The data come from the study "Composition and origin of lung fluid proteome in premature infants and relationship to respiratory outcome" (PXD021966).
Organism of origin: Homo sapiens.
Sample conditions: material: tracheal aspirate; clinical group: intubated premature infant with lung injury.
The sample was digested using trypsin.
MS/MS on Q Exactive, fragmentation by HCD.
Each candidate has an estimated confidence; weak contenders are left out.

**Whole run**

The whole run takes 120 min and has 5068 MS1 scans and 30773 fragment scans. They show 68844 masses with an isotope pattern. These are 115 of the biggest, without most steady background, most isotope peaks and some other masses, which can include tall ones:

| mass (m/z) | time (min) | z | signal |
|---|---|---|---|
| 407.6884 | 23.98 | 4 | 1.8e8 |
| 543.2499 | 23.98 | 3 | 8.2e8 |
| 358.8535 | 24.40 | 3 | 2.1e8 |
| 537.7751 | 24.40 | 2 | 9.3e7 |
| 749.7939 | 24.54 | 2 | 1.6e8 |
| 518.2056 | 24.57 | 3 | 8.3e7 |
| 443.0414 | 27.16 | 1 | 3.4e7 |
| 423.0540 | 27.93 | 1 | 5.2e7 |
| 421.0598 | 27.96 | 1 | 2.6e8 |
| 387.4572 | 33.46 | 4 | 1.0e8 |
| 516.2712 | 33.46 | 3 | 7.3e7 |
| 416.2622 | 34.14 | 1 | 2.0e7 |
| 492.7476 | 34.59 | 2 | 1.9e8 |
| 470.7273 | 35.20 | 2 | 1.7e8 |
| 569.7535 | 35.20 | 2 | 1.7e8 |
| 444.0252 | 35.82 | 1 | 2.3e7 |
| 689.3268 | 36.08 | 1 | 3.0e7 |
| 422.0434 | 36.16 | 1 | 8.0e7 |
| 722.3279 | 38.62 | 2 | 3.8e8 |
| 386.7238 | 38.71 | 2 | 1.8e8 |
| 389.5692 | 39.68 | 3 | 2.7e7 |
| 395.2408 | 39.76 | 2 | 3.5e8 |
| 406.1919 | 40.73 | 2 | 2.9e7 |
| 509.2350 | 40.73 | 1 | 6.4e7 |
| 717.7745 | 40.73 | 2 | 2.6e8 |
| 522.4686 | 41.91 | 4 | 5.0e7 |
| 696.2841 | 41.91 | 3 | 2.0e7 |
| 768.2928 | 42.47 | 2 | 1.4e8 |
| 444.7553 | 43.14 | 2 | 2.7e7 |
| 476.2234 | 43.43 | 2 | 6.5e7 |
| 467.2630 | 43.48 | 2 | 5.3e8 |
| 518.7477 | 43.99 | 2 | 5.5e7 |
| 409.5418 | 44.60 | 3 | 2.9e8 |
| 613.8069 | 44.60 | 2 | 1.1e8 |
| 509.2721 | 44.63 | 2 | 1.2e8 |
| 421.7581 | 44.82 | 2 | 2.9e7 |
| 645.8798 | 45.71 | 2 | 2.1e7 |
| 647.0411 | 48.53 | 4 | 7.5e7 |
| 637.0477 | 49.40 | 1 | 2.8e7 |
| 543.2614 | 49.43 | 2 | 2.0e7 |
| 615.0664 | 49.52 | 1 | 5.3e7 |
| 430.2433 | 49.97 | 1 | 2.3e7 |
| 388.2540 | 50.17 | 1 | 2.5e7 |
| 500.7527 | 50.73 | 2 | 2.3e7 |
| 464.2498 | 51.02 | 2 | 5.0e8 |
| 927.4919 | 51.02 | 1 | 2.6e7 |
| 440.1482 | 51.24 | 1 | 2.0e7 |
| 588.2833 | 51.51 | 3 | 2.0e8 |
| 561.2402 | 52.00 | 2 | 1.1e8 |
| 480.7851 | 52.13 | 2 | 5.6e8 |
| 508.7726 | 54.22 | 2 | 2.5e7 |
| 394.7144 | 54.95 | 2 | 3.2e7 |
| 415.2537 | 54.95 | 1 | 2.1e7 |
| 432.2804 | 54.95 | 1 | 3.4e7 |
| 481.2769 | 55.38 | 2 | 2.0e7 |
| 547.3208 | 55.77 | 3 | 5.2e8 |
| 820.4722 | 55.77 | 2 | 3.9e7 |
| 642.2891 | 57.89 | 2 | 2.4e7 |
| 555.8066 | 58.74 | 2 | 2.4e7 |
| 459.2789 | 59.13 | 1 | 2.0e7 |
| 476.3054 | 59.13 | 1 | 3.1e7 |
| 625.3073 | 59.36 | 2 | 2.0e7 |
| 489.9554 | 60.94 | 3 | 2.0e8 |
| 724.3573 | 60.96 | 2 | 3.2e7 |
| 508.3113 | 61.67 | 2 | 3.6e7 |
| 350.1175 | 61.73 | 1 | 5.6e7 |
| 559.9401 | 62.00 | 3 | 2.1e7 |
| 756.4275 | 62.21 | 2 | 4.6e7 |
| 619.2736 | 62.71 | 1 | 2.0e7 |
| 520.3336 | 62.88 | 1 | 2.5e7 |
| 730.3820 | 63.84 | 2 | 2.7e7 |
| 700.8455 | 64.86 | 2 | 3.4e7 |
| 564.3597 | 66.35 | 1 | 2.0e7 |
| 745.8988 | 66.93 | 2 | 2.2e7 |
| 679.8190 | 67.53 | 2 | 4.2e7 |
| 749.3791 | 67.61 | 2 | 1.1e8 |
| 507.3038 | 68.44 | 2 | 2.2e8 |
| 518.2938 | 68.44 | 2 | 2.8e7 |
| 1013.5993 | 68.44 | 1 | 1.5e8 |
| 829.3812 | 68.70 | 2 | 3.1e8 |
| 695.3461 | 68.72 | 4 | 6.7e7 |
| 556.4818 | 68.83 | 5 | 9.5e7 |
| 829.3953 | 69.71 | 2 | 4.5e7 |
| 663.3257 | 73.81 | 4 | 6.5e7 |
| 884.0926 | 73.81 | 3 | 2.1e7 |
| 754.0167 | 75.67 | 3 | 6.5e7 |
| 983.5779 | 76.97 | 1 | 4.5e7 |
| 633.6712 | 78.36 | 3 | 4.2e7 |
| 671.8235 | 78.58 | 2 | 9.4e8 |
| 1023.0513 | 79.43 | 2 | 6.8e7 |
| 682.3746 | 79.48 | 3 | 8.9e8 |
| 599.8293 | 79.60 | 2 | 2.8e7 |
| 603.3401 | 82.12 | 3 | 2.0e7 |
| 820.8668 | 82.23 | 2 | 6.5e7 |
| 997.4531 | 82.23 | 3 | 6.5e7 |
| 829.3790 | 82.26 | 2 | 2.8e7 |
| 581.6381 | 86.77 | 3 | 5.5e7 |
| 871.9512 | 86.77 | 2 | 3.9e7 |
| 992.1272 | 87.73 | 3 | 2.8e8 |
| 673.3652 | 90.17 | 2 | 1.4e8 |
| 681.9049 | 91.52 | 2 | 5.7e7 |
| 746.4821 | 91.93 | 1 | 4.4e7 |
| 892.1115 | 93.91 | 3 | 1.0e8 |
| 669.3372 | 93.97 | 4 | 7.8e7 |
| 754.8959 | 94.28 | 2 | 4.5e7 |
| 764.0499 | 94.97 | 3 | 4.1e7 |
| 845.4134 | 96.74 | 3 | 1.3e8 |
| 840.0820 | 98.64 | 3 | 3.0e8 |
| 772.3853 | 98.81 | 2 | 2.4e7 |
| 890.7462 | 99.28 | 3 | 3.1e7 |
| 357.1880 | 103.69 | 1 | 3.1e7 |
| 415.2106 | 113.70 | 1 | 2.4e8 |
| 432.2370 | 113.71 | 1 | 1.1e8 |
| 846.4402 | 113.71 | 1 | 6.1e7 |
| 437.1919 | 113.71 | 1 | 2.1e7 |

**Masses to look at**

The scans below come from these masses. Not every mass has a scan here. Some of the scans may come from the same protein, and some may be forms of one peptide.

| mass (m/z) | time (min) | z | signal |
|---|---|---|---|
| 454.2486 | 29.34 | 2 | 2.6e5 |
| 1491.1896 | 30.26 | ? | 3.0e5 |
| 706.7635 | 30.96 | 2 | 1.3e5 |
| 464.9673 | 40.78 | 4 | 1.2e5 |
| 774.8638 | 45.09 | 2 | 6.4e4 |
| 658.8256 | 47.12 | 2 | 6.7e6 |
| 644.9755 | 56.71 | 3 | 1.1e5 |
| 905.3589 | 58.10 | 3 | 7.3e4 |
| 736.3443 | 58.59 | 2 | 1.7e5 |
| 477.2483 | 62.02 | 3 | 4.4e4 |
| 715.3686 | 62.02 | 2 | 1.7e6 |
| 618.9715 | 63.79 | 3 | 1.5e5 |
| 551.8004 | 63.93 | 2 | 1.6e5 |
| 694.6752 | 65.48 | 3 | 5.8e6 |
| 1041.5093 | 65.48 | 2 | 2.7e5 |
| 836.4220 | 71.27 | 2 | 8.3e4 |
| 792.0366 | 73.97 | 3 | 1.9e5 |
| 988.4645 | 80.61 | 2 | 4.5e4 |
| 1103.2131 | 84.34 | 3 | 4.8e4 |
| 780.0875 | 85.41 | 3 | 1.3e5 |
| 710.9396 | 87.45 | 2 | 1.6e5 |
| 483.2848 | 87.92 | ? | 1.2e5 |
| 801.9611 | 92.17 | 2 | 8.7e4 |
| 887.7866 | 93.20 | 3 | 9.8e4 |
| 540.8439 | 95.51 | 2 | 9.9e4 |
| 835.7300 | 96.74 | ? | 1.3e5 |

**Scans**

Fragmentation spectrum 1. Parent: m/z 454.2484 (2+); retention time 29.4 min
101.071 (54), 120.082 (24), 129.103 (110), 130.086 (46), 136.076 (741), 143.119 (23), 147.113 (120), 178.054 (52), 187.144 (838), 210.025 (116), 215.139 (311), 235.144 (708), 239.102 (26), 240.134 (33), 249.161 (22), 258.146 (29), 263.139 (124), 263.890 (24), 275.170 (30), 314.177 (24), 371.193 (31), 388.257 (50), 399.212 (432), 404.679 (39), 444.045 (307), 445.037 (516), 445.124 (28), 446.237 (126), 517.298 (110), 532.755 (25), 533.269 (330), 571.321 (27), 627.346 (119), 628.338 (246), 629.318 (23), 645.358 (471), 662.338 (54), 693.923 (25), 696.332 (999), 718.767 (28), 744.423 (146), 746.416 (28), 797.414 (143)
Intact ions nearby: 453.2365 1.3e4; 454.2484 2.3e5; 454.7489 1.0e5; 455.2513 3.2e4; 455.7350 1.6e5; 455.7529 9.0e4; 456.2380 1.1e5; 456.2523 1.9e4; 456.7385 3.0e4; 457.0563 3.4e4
Peptide: YVQELQK
Confidence in the match: high, 99%
Ion assignments:
136.08	imm Y
235.14	a2
645.36	y5
744.42	y6
263.14	b2
147.11	y1
627.35	y5-H2O
129.10	y1-H2O
517.30	y4
101.07	imm Q
388.26	y3
130.09	y1-NH3
371.19	int(QEL)
275.17	y2
258.15	y2-NH3
314.18	y5-H2O²⁺

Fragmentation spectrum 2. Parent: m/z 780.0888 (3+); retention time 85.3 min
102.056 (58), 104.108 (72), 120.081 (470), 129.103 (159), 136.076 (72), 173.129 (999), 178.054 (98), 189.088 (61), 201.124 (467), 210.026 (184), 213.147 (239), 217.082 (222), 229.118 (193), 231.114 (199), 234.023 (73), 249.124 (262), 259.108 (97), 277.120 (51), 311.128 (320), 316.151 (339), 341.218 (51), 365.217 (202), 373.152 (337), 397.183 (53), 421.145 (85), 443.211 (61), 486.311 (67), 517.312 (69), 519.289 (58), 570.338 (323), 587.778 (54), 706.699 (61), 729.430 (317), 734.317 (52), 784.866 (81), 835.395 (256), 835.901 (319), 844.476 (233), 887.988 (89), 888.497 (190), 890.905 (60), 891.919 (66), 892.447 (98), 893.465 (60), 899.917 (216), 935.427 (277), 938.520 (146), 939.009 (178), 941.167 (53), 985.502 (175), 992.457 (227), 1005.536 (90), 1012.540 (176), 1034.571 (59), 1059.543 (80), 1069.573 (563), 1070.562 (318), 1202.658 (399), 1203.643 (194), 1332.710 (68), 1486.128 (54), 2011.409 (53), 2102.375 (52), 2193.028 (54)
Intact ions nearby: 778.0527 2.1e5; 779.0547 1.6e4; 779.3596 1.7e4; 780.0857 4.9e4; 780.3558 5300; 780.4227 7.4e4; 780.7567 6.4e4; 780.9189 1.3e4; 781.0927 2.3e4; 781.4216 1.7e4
Peptide: TVDFTSPLFKPATGFPLGSSLR
Confidence in the match: fairly high, 90%
Ion assignments:
173.13	a2
1069.57	y20²⁺
120.08	imm F
201.12	b2
1202.66	y12
316.15	b3
729.43	y7
844.48	y16²⁺
365.22	y7²⁺
888.50	y17²⁺ M+1
939.01	b18²⁺
938.52	y18²⁺
887.99	y17²⁺
486.31	int(PLFK)
1034.57	y10
519.29	y5

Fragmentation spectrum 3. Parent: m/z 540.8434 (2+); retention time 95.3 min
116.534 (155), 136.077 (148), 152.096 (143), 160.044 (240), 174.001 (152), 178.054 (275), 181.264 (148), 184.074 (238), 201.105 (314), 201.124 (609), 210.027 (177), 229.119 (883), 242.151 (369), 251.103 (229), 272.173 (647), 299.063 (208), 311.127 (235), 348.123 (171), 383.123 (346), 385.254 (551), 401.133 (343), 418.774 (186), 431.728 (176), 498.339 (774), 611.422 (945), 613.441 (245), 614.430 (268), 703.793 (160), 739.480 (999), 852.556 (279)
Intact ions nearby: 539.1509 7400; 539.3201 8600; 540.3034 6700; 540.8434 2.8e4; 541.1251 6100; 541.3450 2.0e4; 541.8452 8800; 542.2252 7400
Peptide: DLLTHKILK
Confidence in the match: fairly high, 85%
Ion assignments:
739.48	y6
229.12	b2
201.12	a2
852.56	y7

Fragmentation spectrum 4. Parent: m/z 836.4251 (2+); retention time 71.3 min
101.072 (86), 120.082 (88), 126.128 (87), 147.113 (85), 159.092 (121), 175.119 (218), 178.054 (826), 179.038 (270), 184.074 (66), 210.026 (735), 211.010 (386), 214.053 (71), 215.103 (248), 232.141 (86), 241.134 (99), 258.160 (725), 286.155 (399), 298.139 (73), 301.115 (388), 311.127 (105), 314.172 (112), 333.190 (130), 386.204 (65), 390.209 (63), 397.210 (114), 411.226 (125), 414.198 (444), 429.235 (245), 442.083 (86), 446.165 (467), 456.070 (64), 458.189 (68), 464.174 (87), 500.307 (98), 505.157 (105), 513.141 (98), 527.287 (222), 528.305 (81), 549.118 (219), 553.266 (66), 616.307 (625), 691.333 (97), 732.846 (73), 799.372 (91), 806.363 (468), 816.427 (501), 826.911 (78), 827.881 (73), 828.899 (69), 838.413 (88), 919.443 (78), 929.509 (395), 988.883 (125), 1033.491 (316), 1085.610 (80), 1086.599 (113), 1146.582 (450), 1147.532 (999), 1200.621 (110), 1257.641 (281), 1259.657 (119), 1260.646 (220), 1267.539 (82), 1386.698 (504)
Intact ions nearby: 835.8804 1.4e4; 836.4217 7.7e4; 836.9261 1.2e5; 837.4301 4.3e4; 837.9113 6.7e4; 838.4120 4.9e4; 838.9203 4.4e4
Peptide: WVEGN(+0.98)GVLSLPEGTGR
Confidence in the match: fairly high, 95%
Ion assignments:
258.16	a2
616.31	y6
1386.70	y14
816.43	y8
286.16	b2
929.51	y9
1257.64	y13
175.12	y1
333.19	y3
159.09	imm W
397.21	int(LPEG)
1200.62	y12
838.41	b8-H2O
232.14	y2
1085.61	y11
390.21	y4

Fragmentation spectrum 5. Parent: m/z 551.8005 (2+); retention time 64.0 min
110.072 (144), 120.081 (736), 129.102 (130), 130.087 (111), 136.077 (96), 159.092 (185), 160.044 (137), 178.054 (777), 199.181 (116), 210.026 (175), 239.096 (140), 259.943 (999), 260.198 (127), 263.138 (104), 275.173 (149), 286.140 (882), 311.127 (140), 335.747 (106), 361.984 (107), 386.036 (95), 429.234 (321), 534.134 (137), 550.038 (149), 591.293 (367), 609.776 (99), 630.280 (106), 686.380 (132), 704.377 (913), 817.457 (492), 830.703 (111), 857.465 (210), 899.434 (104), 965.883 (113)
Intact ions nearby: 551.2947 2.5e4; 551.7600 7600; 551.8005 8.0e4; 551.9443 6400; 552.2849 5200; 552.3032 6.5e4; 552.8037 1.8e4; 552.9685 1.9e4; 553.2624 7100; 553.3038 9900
Peptide: DGLILNMAGAK
Confidence in the match: fairly high, 90%
Ion assignments:
704.38	y7
286.14	b3
817.46	y8
591.29	y6
275.17	y3
129.10	y1-H2O
130.09	y1-NH3

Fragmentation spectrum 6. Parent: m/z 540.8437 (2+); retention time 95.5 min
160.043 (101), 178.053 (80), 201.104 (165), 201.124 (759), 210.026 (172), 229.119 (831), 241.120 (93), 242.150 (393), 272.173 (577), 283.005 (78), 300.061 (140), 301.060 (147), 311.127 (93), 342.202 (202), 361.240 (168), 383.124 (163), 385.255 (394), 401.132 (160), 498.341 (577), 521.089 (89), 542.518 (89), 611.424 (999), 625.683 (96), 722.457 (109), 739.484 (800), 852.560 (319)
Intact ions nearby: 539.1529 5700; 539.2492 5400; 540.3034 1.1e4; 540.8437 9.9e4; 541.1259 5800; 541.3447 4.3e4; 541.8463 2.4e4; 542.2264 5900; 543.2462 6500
The same precursor as scan 3 and at about the same time. Shared peaks include scan 3's b2, y6 and y7.
Peptide: DLLTHKILK
Confidence in the match: fairly high, 85%
Ion assignments:
229.12	b2
739.48	y6
201.12	a2
852.56	y7
342.20	b3
361.24	y6-H2O²⁺
722.46	y6-NH3

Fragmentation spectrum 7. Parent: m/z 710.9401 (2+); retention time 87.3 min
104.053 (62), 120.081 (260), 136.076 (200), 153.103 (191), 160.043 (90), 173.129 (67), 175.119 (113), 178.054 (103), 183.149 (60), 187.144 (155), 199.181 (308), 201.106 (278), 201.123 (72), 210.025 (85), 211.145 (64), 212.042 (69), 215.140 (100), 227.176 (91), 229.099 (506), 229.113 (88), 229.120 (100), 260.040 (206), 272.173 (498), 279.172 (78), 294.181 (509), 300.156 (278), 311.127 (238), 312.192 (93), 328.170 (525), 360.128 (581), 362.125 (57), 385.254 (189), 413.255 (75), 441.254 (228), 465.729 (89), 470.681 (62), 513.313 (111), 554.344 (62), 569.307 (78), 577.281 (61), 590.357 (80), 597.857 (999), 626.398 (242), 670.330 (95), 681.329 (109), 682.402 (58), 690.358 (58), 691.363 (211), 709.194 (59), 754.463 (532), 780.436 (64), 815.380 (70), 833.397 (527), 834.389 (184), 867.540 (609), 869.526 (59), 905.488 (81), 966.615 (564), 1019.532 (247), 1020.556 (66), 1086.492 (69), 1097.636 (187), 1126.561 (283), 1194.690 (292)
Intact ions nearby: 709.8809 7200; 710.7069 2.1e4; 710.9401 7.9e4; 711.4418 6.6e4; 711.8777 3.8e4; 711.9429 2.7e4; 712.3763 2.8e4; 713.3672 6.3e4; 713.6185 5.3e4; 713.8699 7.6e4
Peptide: LLPMVIQLQLPR
Confidence in the match: high, 99%
Ion assignments:
597.86	y10²⁺
867.54	y7
966.62	y8
754.46	y6
328.17	int(PMV)
272.17	y2
199.18	a2
1194.69	y10
626.40	y5
441.25	int(LPMV)
385.25	y3
1097.64	y9
175.12	y1
513.31	y4
227.18	b2
554.34	b5
104.05	imm M

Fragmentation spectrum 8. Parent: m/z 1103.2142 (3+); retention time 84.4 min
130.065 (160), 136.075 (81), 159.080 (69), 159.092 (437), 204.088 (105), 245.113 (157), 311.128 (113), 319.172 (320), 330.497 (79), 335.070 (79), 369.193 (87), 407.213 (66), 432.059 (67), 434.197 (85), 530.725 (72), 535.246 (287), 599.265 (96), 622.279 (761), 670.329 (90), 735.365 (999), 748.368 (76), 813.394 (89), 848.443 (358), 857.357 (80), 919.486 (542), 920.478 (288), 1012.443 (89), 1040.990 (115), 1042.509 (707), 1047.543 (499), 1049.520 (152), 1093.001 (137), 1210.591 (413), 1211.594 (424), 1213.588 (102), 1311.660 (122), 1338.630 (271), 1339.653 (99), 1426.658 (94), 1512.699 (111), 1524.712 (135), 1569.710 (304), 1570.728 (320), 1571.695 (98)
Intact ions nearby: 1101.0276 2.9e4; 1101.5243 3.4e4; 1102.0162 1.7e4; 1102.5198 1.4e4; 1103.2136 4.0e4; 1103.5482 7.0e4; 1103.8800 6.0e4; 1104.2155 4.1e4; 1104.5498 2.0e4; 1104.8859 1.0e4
Peptide: VTWVNAHAYPAQWTLGSNTYQAILSTDGSR
Confidence in the match: high, 99%
Ion assignments:
735.37	y7
622.28	y6
1042.51	b9
919.49	y9
1047.54	y10
159.09	imm W
1211.59	b11 M+1
1210.59	b11
848.44	y8
319.17	y3
535.25	y5
1049.52	b19²⁺
1524.71	b13
1311.66	y12
1040.99	b19-NH3²⁺
1512.70	y14
813.39	b14²⁺
369.19	b3-H2O
434.20	y4
136.08	imm Y
748.37	y14-NH3²⁺

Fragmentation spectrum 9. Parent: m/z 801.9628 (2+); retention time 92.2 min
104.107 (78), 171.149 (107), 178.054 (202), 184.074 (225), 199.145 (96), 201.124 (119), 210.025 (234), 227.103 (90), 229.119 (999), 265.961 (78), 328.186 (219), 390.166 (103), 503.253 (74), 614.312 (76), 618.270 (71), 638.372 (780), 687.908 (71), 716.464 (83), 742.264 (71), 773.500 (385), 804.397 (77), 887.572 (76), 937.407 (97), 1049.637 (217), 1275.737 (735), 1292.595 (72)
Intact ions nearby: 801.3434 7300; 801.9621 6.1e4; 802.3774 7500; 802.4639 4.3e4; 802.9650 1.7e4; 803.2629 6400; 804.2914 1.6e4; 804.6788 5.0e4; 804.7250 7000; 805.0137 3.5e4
Peptide: VEVPEYLGPLLFVK
Confidence in the match: fairly high, 90%
Ion assignments:
229.12	b2
638.37	y11²⁺
1275.74	y11
773.50	y7
328.19	b3
1049.64	y9
201.12	a2
390.17	int(PEY)
227.10	int(PE)
716.46	y6
503.25	int(PEYL)
687.91	y12²⁺

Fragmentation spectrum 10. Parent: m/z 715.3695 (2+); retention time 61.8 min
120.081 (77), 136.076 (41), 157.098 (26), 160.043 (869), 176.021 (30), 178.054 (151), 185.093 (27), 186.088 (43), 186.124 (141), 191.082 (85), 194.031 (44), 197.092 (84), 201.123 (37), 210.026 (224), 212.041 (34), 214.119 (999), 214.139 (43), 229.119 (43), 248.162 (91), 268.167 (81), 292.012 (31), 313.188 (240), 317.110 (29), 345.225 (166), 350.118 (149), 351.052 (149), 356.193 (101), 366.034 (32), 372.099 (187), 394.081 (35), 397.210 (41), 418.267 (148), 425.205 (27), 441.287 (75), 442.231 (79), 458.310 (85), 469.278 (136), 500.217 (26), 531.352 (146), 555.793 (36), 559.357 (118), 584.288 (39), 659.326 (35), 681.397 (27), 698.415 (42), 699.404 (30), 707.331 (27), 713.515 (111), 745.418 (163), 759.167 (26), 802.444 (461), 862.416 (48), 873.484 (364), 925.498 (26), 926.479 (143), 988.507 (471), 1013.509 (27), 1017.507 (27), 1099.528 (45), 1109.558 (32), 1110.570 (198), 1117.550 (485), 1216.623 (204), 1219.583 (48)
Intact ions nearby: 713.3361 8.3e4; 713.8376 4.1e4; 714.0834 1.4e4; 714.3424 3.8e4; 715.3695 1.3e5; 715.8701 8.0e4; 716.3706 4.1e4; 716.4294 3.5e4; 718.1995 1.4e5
Peptide: VNVEDAGGETLGRL
Confidence in the match: high, 99%
Ion assignments:
214.12	b2
1117.55	y11
988.51	y10
802.44	y8
873.48	y9
313.19	b3
1216.62	y12
345.23	y3
745.42	y7
186.12	a2
559.36	y5
458.31	y4
197.09	b2-NH3
442.23	b4
441.29	y4-NH3
186.09	int(AGG)
229.12	int(VE)
201.12	int(VE-CO)
425.21	b4-NH3

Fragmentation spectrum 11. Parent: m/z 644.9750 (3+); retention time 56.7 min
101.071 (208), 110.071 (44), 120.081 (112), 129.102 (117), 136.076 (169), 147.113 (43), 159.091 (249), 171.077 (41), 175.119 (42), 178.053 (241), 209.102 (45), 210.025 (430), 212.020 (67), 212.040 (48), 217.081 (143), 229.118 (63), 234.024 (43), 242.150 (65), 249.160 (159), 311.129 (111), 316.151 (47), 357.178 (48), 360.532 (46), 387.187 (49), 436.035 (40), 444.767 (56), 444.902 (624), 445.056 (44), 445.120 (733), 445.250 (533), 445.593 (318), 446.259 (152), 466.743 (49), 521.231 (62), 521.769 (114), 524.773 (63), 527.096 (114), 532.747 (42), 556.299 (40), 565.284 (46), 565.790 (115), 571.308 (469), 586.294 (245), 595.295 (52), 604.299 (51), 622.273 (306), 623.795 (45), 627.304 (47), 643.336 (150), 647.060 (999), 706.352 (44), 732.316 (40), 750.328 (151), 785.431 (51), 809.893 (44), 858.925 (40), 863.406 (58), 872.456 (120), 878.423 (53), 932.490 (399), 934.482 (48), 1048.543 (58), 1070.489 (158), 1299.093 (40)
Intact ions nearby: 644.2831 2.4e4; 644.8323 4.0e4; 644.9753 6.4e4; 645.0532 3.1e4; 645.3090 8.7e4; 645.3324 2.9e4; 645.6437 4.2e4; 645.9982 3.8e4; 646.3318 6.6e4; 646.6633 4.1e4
Peptide: TDVAVKDDPELQTWC(+57.02)R
Confidence in the match: fairly high, 90%
Ion assignments:
622.27	y4
159.09	imm W
101.07	imm Q
1070.49	b10
750.33	y5
217.08	b2
521.23	y3
863.41	y6
387.19	b4
316.15	b3
175.12	y1
858.93	y14²⁺
732.32	y5-H2O

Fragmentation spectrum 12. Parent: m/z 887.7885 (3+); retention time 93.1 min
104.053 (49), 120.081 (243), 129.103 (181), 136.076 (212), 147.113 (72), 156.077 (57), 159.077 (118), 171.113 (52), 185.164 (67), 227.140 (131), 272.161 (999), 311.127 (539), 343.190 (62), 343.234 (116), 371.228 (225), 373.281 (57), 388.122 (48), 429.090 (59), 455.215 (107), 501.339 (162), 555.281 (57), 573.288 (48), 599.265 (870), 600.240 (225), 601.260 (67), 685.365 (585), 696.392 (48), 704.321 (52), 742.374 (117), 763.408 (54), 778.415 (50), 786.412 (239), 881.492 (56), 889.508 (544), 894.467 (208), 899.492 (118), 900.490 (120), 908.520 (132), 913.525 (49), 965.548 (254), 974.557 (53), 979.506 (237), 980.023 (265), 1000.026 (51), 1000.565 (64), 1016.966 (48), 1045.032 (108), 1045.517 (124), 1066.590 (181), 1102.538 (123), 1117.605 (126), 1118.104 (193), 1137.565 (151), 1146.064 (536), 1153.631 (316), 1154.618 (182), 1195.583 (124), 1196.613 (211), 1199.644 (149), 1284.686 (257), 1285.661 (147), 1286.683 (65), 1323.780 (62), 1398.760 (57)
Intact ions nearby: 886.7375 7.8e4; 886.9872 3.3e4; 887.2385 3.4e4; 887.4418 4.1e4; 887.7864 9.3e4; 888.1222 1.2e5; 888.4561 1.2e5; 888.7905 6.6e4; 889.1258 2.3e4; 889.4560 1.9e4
Peptide: TGLVSDMGIFDQIMSTGGGGHVQLLK
Confidence in the match: high, 99%
Ion assignments:
272.16	b3
1146.06	y22²⁺
1153.63	y12
1284.69	y13
965.55	y10
120.08	imm F
979.51	y19²⁺
371.23	b4
894.47	y17²⁺
129.10	y1-H2O
1066.59	y11
501.34	y4
1137.57	y22-NH3²⁺
908.52	y9
1195.58	y23²⁺
1102.54	y21²⁺
159.08	b2
343.23	a4
1045.03	y20²⁺
147.11	y1
555.28	b6-H2O
373.28	y3
763.41	y15²⁺
171.11	int(GL)
704.32	b7
104.05	imm M
573.29	b6

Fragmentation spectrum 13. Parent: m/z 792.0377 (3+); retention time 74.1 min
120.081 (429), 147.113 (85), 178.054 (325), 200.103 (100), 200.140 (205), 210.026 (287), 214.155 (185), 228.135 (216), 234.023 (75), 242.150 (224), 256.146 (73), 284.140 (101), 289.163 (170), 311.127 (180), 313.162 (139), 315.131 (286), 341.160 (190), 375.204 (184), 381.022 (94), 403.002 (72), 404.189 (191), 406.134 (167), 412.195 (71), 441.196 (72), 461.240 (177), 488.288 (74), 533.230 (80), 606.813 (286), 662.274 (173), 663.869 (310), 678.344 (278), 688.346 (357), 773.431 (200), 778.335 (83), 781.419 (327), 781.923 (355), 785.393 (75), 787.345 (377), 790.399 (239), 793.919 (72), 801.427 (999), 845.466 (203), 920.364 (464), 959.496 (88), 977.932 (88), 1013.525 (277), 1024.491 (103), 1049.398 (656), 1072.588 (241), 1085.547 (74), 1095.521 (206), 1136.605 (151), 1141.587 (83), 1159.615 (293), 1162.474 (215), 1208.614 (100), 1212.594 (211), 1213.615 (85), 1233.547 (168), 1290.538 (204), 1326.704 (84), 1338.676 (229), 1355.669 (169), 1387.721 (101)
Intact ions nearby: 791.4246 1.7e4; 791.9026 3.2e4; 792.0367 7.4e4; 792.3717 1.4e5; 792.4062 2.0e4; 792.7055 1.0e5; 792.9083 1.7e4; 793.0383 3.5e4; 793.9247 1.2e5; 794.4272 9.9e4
Peptide: YRDPGVLPWGALEEEEEDGGR
Confidence in the match: high, 99%
Ion assignments:
801.43	b7
1049.40	y9
920.36	y8
787.35	y14²⁺
688.35	b6
606.81	b11²⁺
242.15	int(GAL)
1162.47	y10
1212.59	b11
1290.54	y12
773.43	a7
404.19	y4
341.16	int(PWG)
662.27	y6
289.16	y3
1233.55	y11
778.34	y14-H2O²⁺
1141.59	b10
533.23	y5
Probable second peptide in the scan: NIFLASFVHEYSR (2+), giving b2 228.14, b3 375.20, b4 488.29, y8 1024.49, y9 1095.52, y10 1208.61, y11 1355.67

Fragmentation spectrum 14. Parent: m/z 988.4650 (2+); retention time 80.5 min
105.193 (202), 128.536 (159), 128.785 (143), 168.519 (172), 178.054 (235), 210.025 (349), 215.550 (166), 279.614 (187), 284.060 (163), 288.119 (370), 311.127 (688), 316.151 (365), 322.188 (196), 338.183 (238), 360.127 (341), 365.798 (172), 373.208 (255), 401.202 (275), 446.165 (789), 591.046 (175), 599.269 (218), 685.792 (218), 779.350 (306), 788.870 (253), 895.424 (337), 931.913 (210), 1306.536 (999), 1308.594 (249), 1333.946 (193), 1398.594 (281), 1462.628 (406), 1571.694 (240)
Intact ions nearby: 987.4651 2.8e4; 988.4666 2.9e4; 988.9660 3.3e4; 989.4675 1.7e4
Peptide: TEGLLGVWNNNPEDDFR
Confidence in the match: fairly high, 90%
Ion assignments:
1306.54	y10
1462.63	y12
288.12	b3
779.35	y13-H2O²⁺
401.20	b4
373.21	a4
322.19	y2

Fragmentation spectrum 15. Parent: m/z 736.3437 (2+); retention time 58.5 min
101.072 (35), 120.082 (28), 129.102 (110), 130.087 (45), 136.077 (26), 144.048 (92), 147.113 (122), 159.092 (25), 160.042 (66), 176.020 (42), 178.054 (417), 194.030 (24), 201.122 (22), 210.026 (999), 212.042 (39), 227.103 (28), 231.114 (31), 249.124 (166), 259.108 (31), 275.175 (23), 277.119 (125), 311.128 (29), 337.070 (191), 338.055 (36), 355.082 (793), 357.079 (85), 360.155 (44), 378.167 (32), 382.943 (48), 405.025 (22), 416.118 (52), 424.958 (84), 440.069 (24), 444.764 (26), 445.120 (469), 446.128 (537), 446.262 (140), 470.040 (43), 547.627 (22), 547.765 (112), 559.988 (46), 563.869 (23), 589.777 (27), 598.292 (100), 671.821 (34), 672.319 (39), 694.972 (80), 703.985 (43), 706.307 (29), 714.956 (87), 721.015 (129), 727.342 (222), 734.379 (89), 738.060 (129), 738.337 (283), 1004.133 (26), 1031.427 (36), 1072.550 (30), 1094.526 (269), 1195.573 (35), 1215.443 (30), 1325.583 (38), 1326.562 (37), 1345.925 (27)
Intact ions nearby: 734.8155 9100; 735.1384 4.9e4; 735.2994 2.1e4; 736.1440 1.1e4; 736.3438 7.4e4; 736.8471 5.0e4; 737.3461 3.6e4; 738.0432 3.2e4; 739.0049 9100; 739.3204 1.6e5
Peptide: EFTPEVQASWQK plus a sodium ion in place of a proton (+21.982 Da), site not determined
Confidence in the match: low, 40%
Ion assignments:
1094.53	y9
727.34	p-H2O²⁺
249.12	a2
277.12	b2
147.11	y1
547.77	y9²⁺
129.10	y1-H2O
598.29	y10²⁺
130.09	y1-NH3
360.16	b3-H2O
672.32	y11²⁺ M+1
1325.58	b11
101.07	imm Q
1195.57	y10
671.82	y11²⁺
378.17	b3
259.11	b2-H2O
120.08	imm F
589.78	y10-NH3²⁺
159.09	imm W
275.18	y2

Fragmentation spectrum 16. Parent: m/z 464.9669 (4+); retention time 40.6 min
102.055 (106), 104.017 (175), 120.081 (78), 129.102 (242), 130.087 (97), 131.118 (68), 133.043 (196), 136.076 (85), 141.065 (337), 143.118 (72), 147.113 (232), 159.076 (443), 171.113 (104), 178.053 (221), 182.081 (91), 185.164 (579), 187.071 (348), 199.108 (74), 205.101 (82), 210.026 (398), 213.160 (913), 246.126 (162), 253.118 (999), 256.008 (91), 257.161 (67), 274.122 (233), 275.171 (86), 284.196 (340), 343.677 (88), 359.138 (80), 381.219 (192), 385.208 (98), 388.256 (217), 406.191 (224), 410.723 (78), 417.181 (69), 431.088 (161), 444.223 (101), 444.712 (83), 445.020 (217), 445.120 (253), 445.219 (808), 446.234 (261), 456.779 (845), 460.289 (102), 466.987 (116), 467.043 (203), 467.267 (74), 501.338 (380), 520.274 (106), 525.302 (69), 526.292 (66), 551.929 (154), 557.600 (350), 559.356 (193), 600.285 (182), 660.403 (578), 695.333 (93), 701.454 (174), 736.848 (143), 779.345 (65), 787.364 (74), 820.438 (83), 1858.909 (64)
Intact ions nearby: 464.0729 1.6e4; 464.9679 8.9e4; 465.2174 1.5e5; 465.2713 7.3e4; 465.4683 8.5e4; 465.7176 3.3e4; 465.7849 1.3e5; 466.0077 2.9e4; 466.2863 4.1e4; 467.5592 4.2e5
Peptide: GEPTC(+57.02)LC(+57.02)IEQC(+57.02)KPHK
Confidence in the match: high, 99%
Ion assignments:
159.08	a2
557.60	y13³⁺
187.07	b2
129.10	y1-H2O
147.11	y1
133.04	imm C(cam)
381.22	y3
600.29	y9²⁺
736.85	y11²⁺
520.27	y8²⁺
102.06	imm E
130.09	y1-NH3
787.36	y12²⁺

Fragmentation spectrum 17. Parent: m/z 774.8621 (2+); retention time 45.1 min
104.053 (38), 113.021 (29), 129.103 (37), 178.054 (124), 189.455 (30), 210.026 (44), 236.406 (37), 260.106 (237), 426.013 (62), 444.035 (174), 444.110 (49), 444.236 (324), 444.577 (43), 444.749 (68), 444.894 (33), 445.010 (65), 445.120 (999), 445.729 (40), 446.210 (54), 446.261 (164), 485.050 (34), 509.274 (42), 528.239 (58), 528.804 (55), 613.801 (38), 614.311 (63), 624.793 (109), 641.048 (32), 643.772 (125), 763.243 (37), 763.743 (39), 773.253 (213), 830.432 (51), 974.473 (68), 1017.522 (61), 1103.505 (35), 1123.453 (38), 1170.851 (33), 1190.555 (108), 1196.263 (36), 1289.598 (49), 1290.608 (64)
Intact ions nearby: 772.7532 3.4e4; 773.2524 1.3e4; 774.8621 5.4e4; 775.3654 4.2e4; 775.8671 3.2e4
Peptide: MQVSEGSPEEGSLAK
Confidence in the match: fairly high, 90%
Ion assignments:
260.11	b2
1190.56	y12
974.47	y10
1290.61	y13 M+1
446.21	b4
830.43	y8
1289.60	y13
104.05	imm M
129.10	y1-H2O
1103.51	y11

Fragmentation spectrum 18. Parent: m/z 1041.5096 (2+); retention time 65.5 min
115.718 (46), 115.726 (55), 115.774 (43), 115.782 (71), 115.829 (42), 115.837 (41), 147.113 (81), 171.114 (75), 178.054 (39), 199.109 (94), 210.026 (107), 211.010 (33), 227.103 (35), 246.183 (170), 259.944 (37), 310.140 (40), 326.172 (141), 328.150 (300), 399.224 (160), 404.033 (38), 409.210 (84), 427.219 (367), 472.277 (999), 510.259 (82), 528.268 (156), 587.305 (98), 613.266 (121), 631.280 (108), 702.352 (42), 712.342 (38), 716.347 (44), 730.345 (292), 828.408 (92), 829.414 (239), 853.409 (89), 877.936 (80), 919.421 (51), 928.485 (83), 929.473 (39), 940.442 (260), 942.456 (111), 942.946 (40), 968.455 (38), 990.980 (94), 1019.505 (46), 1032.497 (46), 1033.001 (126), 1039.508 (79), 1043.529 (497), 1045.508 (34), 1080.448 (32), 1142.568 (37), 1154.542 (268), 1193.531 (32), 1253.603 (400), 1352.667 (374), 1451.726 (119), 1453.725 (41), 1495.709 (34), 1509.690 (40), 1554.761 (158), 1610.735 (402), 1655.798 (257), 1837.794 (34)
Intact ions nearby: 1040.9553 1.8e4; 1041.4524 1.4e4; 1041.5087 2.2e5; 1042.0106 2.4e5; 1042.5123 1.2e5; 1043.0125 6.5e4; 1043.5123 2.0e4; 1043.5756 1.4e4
Peptide: TPEVTCVVVDVSHEDPEVK
Confidence in the match: high, 99%
Ion assignments:
472.28	y4
1610.74	b15
1253.60	y11
1352.67	y12
427.22	b4
328.15	b3
730.35	b7
1154.54	y10
940.44	y8
1655.80	y15
829.41	b8
246.18	y2
399.22	a4
1554.76	y14
528.27	b5
326.17	int(PEV)
1033.00	p-NH3²⁺
613.27	b6-H2O
1451.73	y13
942.46	y17²⁺
631.28	b6
587.31	y5
990.98	y18²⁺
199.11	b2
828.41	y15²⁺
853.41	y7
409.21	b4-H2O
928.49	b9
510.26	b5-H2O
147.11	y1
877.94	y16²⁺
1039.51	y9
171.11	a2
1032.50	p-H2O²⁺
716.35	y6
702.35	a7
310.14	b3-H2O
712.34	b7-H2O
968.46	b18²⁺
1142.57	b11
227.10	int(PE)
1495.71	b14

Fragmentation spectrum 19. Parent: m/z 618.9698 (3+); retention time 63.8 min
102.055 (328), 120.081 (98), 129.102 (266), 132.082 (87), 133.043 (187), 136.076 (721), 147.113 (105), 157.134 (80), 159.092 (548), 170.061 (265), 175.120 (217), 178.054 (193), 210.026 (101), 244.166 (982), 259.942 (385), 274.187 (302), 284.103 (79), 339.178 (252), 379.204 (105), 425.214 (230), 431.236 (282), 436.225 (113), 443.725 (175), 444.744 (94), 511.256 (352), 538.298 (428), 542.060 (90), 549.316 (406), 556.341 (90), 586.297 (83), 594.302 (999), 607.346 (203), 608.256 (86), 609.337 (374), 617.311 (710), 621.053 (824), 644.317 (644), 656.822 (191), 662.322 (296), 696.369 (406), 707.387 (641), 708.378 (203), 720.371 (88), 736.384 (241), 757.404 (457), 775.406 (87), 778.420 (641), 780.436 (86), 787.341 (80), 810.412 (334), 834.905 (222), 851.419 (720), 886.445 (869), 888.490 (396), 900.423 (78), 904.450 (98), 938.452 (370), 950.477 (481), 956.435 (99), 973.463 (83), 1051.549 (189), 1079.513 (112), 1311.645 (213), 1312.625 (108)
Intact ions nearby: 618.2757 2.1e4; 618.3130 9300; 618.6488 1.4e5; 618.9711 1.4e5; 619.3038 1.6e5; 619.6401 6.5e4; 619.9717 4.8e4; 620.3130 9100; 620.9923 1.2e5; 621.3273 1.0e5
Peptide: WNDKPYLC(+57.02)ALYQQR
Confidence in the match: high, 99%
Ion assignments:
594.30	y4
136.08	imm Y
778.42	y6
707.39	y5
159.09	imm W
938.45	y7
431.24	y3
834.91	y13²⁺
175.12	y1
1311.65	y10
1051.55	y8
133.04	imm C(cam)
720.37	y11²⁺
787.34	b6-NH3
284.10	b2-NH3
900.42	b7-NH3

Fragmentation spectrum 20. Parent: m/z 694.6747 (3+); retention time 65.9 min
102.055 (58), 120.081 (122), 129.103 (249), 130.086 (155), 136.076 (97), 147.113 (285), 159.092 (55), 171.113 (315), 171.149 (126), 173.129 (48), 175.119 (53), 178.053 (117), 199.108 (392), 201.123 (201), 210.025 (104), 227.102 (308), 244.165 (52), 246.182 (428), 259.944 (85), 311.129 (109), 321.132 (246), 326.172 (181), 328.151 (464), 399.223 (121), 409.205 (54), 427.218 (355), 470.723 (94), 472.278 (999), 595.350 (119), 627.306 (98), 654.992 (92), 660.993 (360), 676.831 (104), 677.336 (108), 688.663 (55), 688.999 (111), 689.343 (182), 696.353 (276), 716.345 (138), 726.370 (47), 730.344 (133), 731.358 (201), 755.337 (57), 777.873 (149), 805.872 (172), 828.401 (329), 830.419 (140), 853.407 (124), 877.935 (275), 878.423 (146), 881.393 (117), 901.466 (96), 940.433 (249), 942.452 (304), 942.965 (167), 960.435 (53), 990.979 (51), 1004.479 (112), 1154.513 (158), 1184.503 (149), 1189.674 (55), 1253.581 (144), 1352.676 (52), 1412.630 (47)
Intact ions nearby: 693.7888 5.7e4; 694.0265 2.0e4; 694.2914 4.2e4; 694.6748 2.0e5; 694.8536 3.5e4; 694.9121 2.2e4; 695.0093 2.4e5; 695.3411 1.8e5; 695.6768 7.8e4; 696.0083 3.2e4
The same neutral mass as scan 18, in a different charge state and at about the same time. The peaks in common include that scan's y7, y8, y11, y12, y15²⁺, y16²⁺, y17²⁺ and y18²⁺.
Peptide: TPEVTCVVVDVSHEDPEVK
Confidence in the match: high, 99%
Ion assignments:
472.28	y4
328.15	b3
246.18	y2
199.11	b2
660.99	y18³⁺
427.22	b4
828.40	y15²⁺
171.11	a2
227.10	int(PE)
942.45	y17²⁺
147.11	y1
877.94	y16²⁺
940.43	y8
129.10	y1-H2O
201.12	int(VT)
326.17	int(PEV)
805.87	b15²⁺
1154.51	y10
130.09	y1-NH3
777.87	y14²⁺
1253.58	y11
716.35	y6
730.34	b7
853.41	y7
399.22	a4
689.00	p-NH3³⁺
677.34	y12²⁺ M+1
676.83	y12²⁺
627.31	y11²⁺
470.72	y8²⁺
102.06	imm E
688.66	p-H2O³⁺
409.21	b4-H2O
1352.68	y12
990.98	y18²⁺
173.13	int(VT-CO)
726.37	y13²⁺

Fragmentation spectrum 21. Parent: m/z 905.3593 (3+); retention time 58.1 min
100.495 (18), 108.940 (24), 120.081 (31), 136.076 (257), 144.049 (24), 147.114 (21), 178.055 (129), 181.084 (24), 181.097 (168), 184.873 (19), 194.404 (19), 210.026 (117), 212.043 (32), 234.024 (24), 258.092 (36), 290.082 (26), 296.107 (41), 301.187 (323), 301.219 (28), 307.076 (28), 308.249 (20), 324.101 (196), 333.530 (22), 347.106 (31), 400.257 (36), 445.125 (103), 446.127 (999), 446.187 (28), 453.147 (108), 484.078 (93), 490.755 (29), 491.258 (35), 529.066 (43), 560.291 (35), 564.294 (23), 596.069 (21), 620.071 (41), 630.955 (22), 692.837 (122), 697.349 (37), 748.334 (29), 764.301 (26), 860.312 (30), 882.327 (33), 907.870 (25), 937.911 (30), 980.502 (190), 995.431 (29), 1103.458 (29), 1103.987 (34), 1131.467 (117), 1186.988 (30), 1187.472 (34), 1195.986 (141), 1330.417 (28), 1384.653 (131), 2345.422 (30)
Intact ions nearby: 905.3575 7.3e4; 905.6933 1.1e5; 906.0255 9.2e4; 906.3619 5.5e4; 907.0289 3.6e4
Peptide: YC(+57.02)EGSEDAC(+57.02)EEPC(+57.02)FPSVHC(+57.02)VPGK
Confidence in the match: fairly high, 90%
Ion assignments:
301.19	y3
136.08	imm Y
324.10	b2
980.50	y9
1195.99	y21²⁺
1384.65	y12
692.84	y12²⁺
1131.47	y20²⁺
453.15	b3
296.11	a2
697.35	y6
400.26	y4
258.09	int(PC(+57.02))
491.26	y9²⁺ M+1
560.29	y5
1187.47	y21-NH3²⁺
120.08	imm F
347.11	int(C(+57.02)EG)
1186.99	y21-H2O²⁺
748.33	y13-H2O²⁺
490.76	y9²⁺
1330.42	b11
290.08	int(C(+57.02)E)
564.29	y10²⁺
147.11	y1

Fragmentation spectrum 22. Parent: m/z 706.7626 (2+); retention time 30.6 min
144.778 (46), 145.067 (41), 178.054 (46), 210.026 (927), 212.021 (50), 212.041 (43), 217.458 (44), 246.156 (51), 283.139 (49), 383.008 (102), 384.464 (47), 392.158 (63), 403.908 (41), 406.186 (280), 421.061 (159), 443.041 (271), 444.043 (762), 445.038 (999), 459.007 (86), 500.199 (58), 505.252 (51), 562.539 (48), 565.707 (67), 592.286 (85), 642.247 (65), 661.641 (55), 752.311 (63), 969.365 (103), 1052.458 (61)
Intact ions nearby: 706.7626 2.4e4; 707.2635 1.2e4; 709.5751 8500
Peptide: EPGC(+57.02)GC(+57.02)C(+57.02)SVC(+57.02)AR
Confidence in the match: fairly high, 90%
Ion assignments:
406.19	y3
969.37	y8
592.29	y5
642.25	y11²⁺
752.31	y6
505.25	y4
246.16	y2

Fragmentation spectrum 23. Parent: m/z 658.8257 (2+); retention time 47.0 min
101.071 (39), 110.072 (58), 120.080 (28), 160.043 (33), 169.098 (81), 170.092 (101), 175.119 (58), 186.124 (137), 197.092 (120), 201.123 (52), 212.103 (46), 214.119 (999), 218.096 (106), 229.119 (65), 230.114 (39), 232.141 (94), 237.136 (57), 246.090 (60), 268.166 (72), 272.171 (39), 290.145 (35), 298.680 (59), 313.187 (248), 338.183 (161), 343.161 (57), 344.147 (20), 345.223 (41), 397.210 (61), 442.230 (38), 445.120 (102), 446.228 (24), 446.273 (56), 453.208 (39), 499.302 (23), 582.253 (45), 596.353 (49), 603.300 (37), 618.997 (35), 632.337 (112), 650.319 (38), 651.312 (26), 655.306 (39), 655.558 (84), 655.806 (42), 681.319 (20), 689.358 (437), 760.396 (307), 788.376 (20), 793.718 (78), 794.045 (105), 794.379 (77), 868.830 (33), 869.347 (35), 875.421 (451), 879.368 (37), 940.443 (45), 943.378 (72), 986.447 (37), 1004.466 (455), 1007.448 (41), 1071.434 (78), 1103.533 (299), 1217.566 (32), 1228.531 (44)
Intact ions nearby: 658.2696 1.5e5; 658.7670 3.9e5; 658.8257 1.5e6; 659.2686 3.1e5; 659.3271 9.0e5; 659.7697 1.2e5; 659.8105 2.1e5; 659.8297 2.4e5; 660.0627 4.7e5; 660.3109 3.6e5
Relative to scan 10, this peptide measures about 113.09 Da lighter. Shared peaks include scan 10's b2, b3 and b4. Moved by the same mass: scan 10's y3 to 232.14 (y2 here), y4 to 345.22 (y3 here), y5 to 446.27 (y4 here), y7 to 632.34 (y6 here), y8 to 689.36 (y7 here).
Peptide: VNVEDAGGETLGR
Confidence in the match: high, 99%
Ion assignments:
214.12	b2
1004.47	y10
875.42	y9
689.36	y7
760.40	y8
1103.53	y11
313.19	b3
186.12	a2
197.09	b2-NH3
632.34	y6
232.14	y2
229.12	int(VE)
175.12	y1
343.16	int(NVE)
446.27	y4
201.12	int(VE-CO)
345.22	y3
650.32	p-NH3²⁺
442.23	b4
986.45	y10-H2O
1217.57	y12
344.15	int(VED)

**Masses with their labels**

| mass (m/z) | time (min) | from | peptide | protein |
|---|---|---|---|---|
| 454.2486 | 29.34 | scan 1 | YVQELQK | FSTL1 (or a close relative) |
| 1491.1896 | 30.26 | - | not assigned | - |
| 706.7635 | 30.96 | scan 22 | EPGC(+57.02)GC(+57.02)C(+57.02)SVC(+57.02)AR | IGFBP2 |
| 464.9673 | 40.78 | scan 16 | GEPTC(+57.02)LC(+57.02)IEQC(+57.02)KPHK | FSTL1 |
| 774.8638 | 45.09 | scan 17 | MQVSEGSPEEGSLAK | ERICH3 |
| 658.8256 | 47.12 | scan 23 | VNVEDAGGETLGR | HBG2 (or a close relative) |
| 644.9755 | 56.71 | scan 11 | TDVAVKDDPELQTWC(+57.02)R | ALOX15 |
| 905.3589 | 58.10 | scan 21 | YC(+57.02)EGSEDAC(+57.02)EEPC(+57.02)FPSVHC(+57.02)VPGK | MUC4 |
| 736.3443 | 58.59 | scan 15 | EFTPEVQASWQK plus a sodium ion in place of a proton (+21.982 Da), site not determined (only a guess) | HBG2 (or a close relative), if the peptide is right |
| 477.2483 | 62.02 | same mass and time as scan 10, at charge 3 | VNVEDAGGETLGRL | HBG2 (or a close relative) |
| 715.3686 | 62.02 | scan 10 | VNVEDAGGETLGRL | HBG2 (or a close relative) |
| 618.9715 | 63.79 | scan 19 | WNDKPYLC(+57.02)ALYQQR | MUC4 |
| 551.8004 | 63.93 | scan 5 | DGLILNMAGAK | ALOX15 |
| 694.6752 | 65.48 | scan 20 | TPEVTCVVVDVSHEDPEVK | Immunoglobulin gamma-1 heavy chain (P0DOX5) (or a close relative) |
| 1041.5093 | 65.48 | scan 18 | TPEVTCVVVDVSHEDPEVK | Immunoglobulin gamma-1 heavy chain (P0DOX5) (or a close relative) |
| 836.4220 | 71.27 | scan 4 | WVEGN(+0.98)GVLSLPEGTGR | ALOX15 |
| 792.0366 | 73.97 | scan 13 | YRDPGVLPWGALEEEEEDGGR | TMC4 (or a close relative) |
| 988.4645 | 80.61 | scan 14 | TEGLLGVWNNNPEDDFR | MUC4 |
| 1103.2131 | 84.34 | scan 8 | VTWVNAHAYPAQWTLGSNTYQAILSTDGSR | MUC4 |
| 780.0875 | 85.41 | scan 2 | TVDFTSPLFKPATGFPLGSSLR | MUC4 |
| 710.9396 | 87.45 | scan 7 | LLPMVIQLQLPR | ALOX15 |
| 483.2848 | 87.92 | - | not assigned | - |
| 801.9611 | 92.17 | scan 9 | VEVPEYLGPLLFVK | ALOX15 |
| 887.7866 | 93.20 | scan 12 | TGLVSDMGIFDQIMSTGGGGHVQLLK | ALOX15 |
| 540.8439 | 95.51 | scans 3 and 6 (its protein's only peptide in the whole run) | DLLTHKILK | HEATR4 (rests on one peptide) |
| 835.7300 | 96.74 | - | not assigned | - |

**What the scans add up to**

- Scans 1 and 16: 2 peptides of Follistatin-related protein 1 (FSTL1, Q12841). These scans cover residues 48-62 and 286-292 of its 308 residues. 1 of the peptides could also come from a close relative.
- Scans 2, 8, 14, 19 and 21: 5 peptides of Mucin-4 (MUC4, Q99102). These scans cover residues 4334-4355, 4451-4480, 4654-4667, 4833-4849 and 5070-5092 of its 5412 residues.
- Scans 4, 5, 7, 9, 11 and 12: 6 peptides of Polyunsaturated fatty acid lipoxygenase ALOX15 (ALOX15, P16050). These scans cover residues 51-64, 99-114, 146-156, 311-322, 405-430 and 485-500 of its 662 residues.
- Scans 10 and 23: 2 peptides of Hemoglobin subunit gamma-2 (HBG2, P69892). These scans cover residues 19-32 of its 147 residues. Each could also come from a close relative. Scan 15 may belong here too.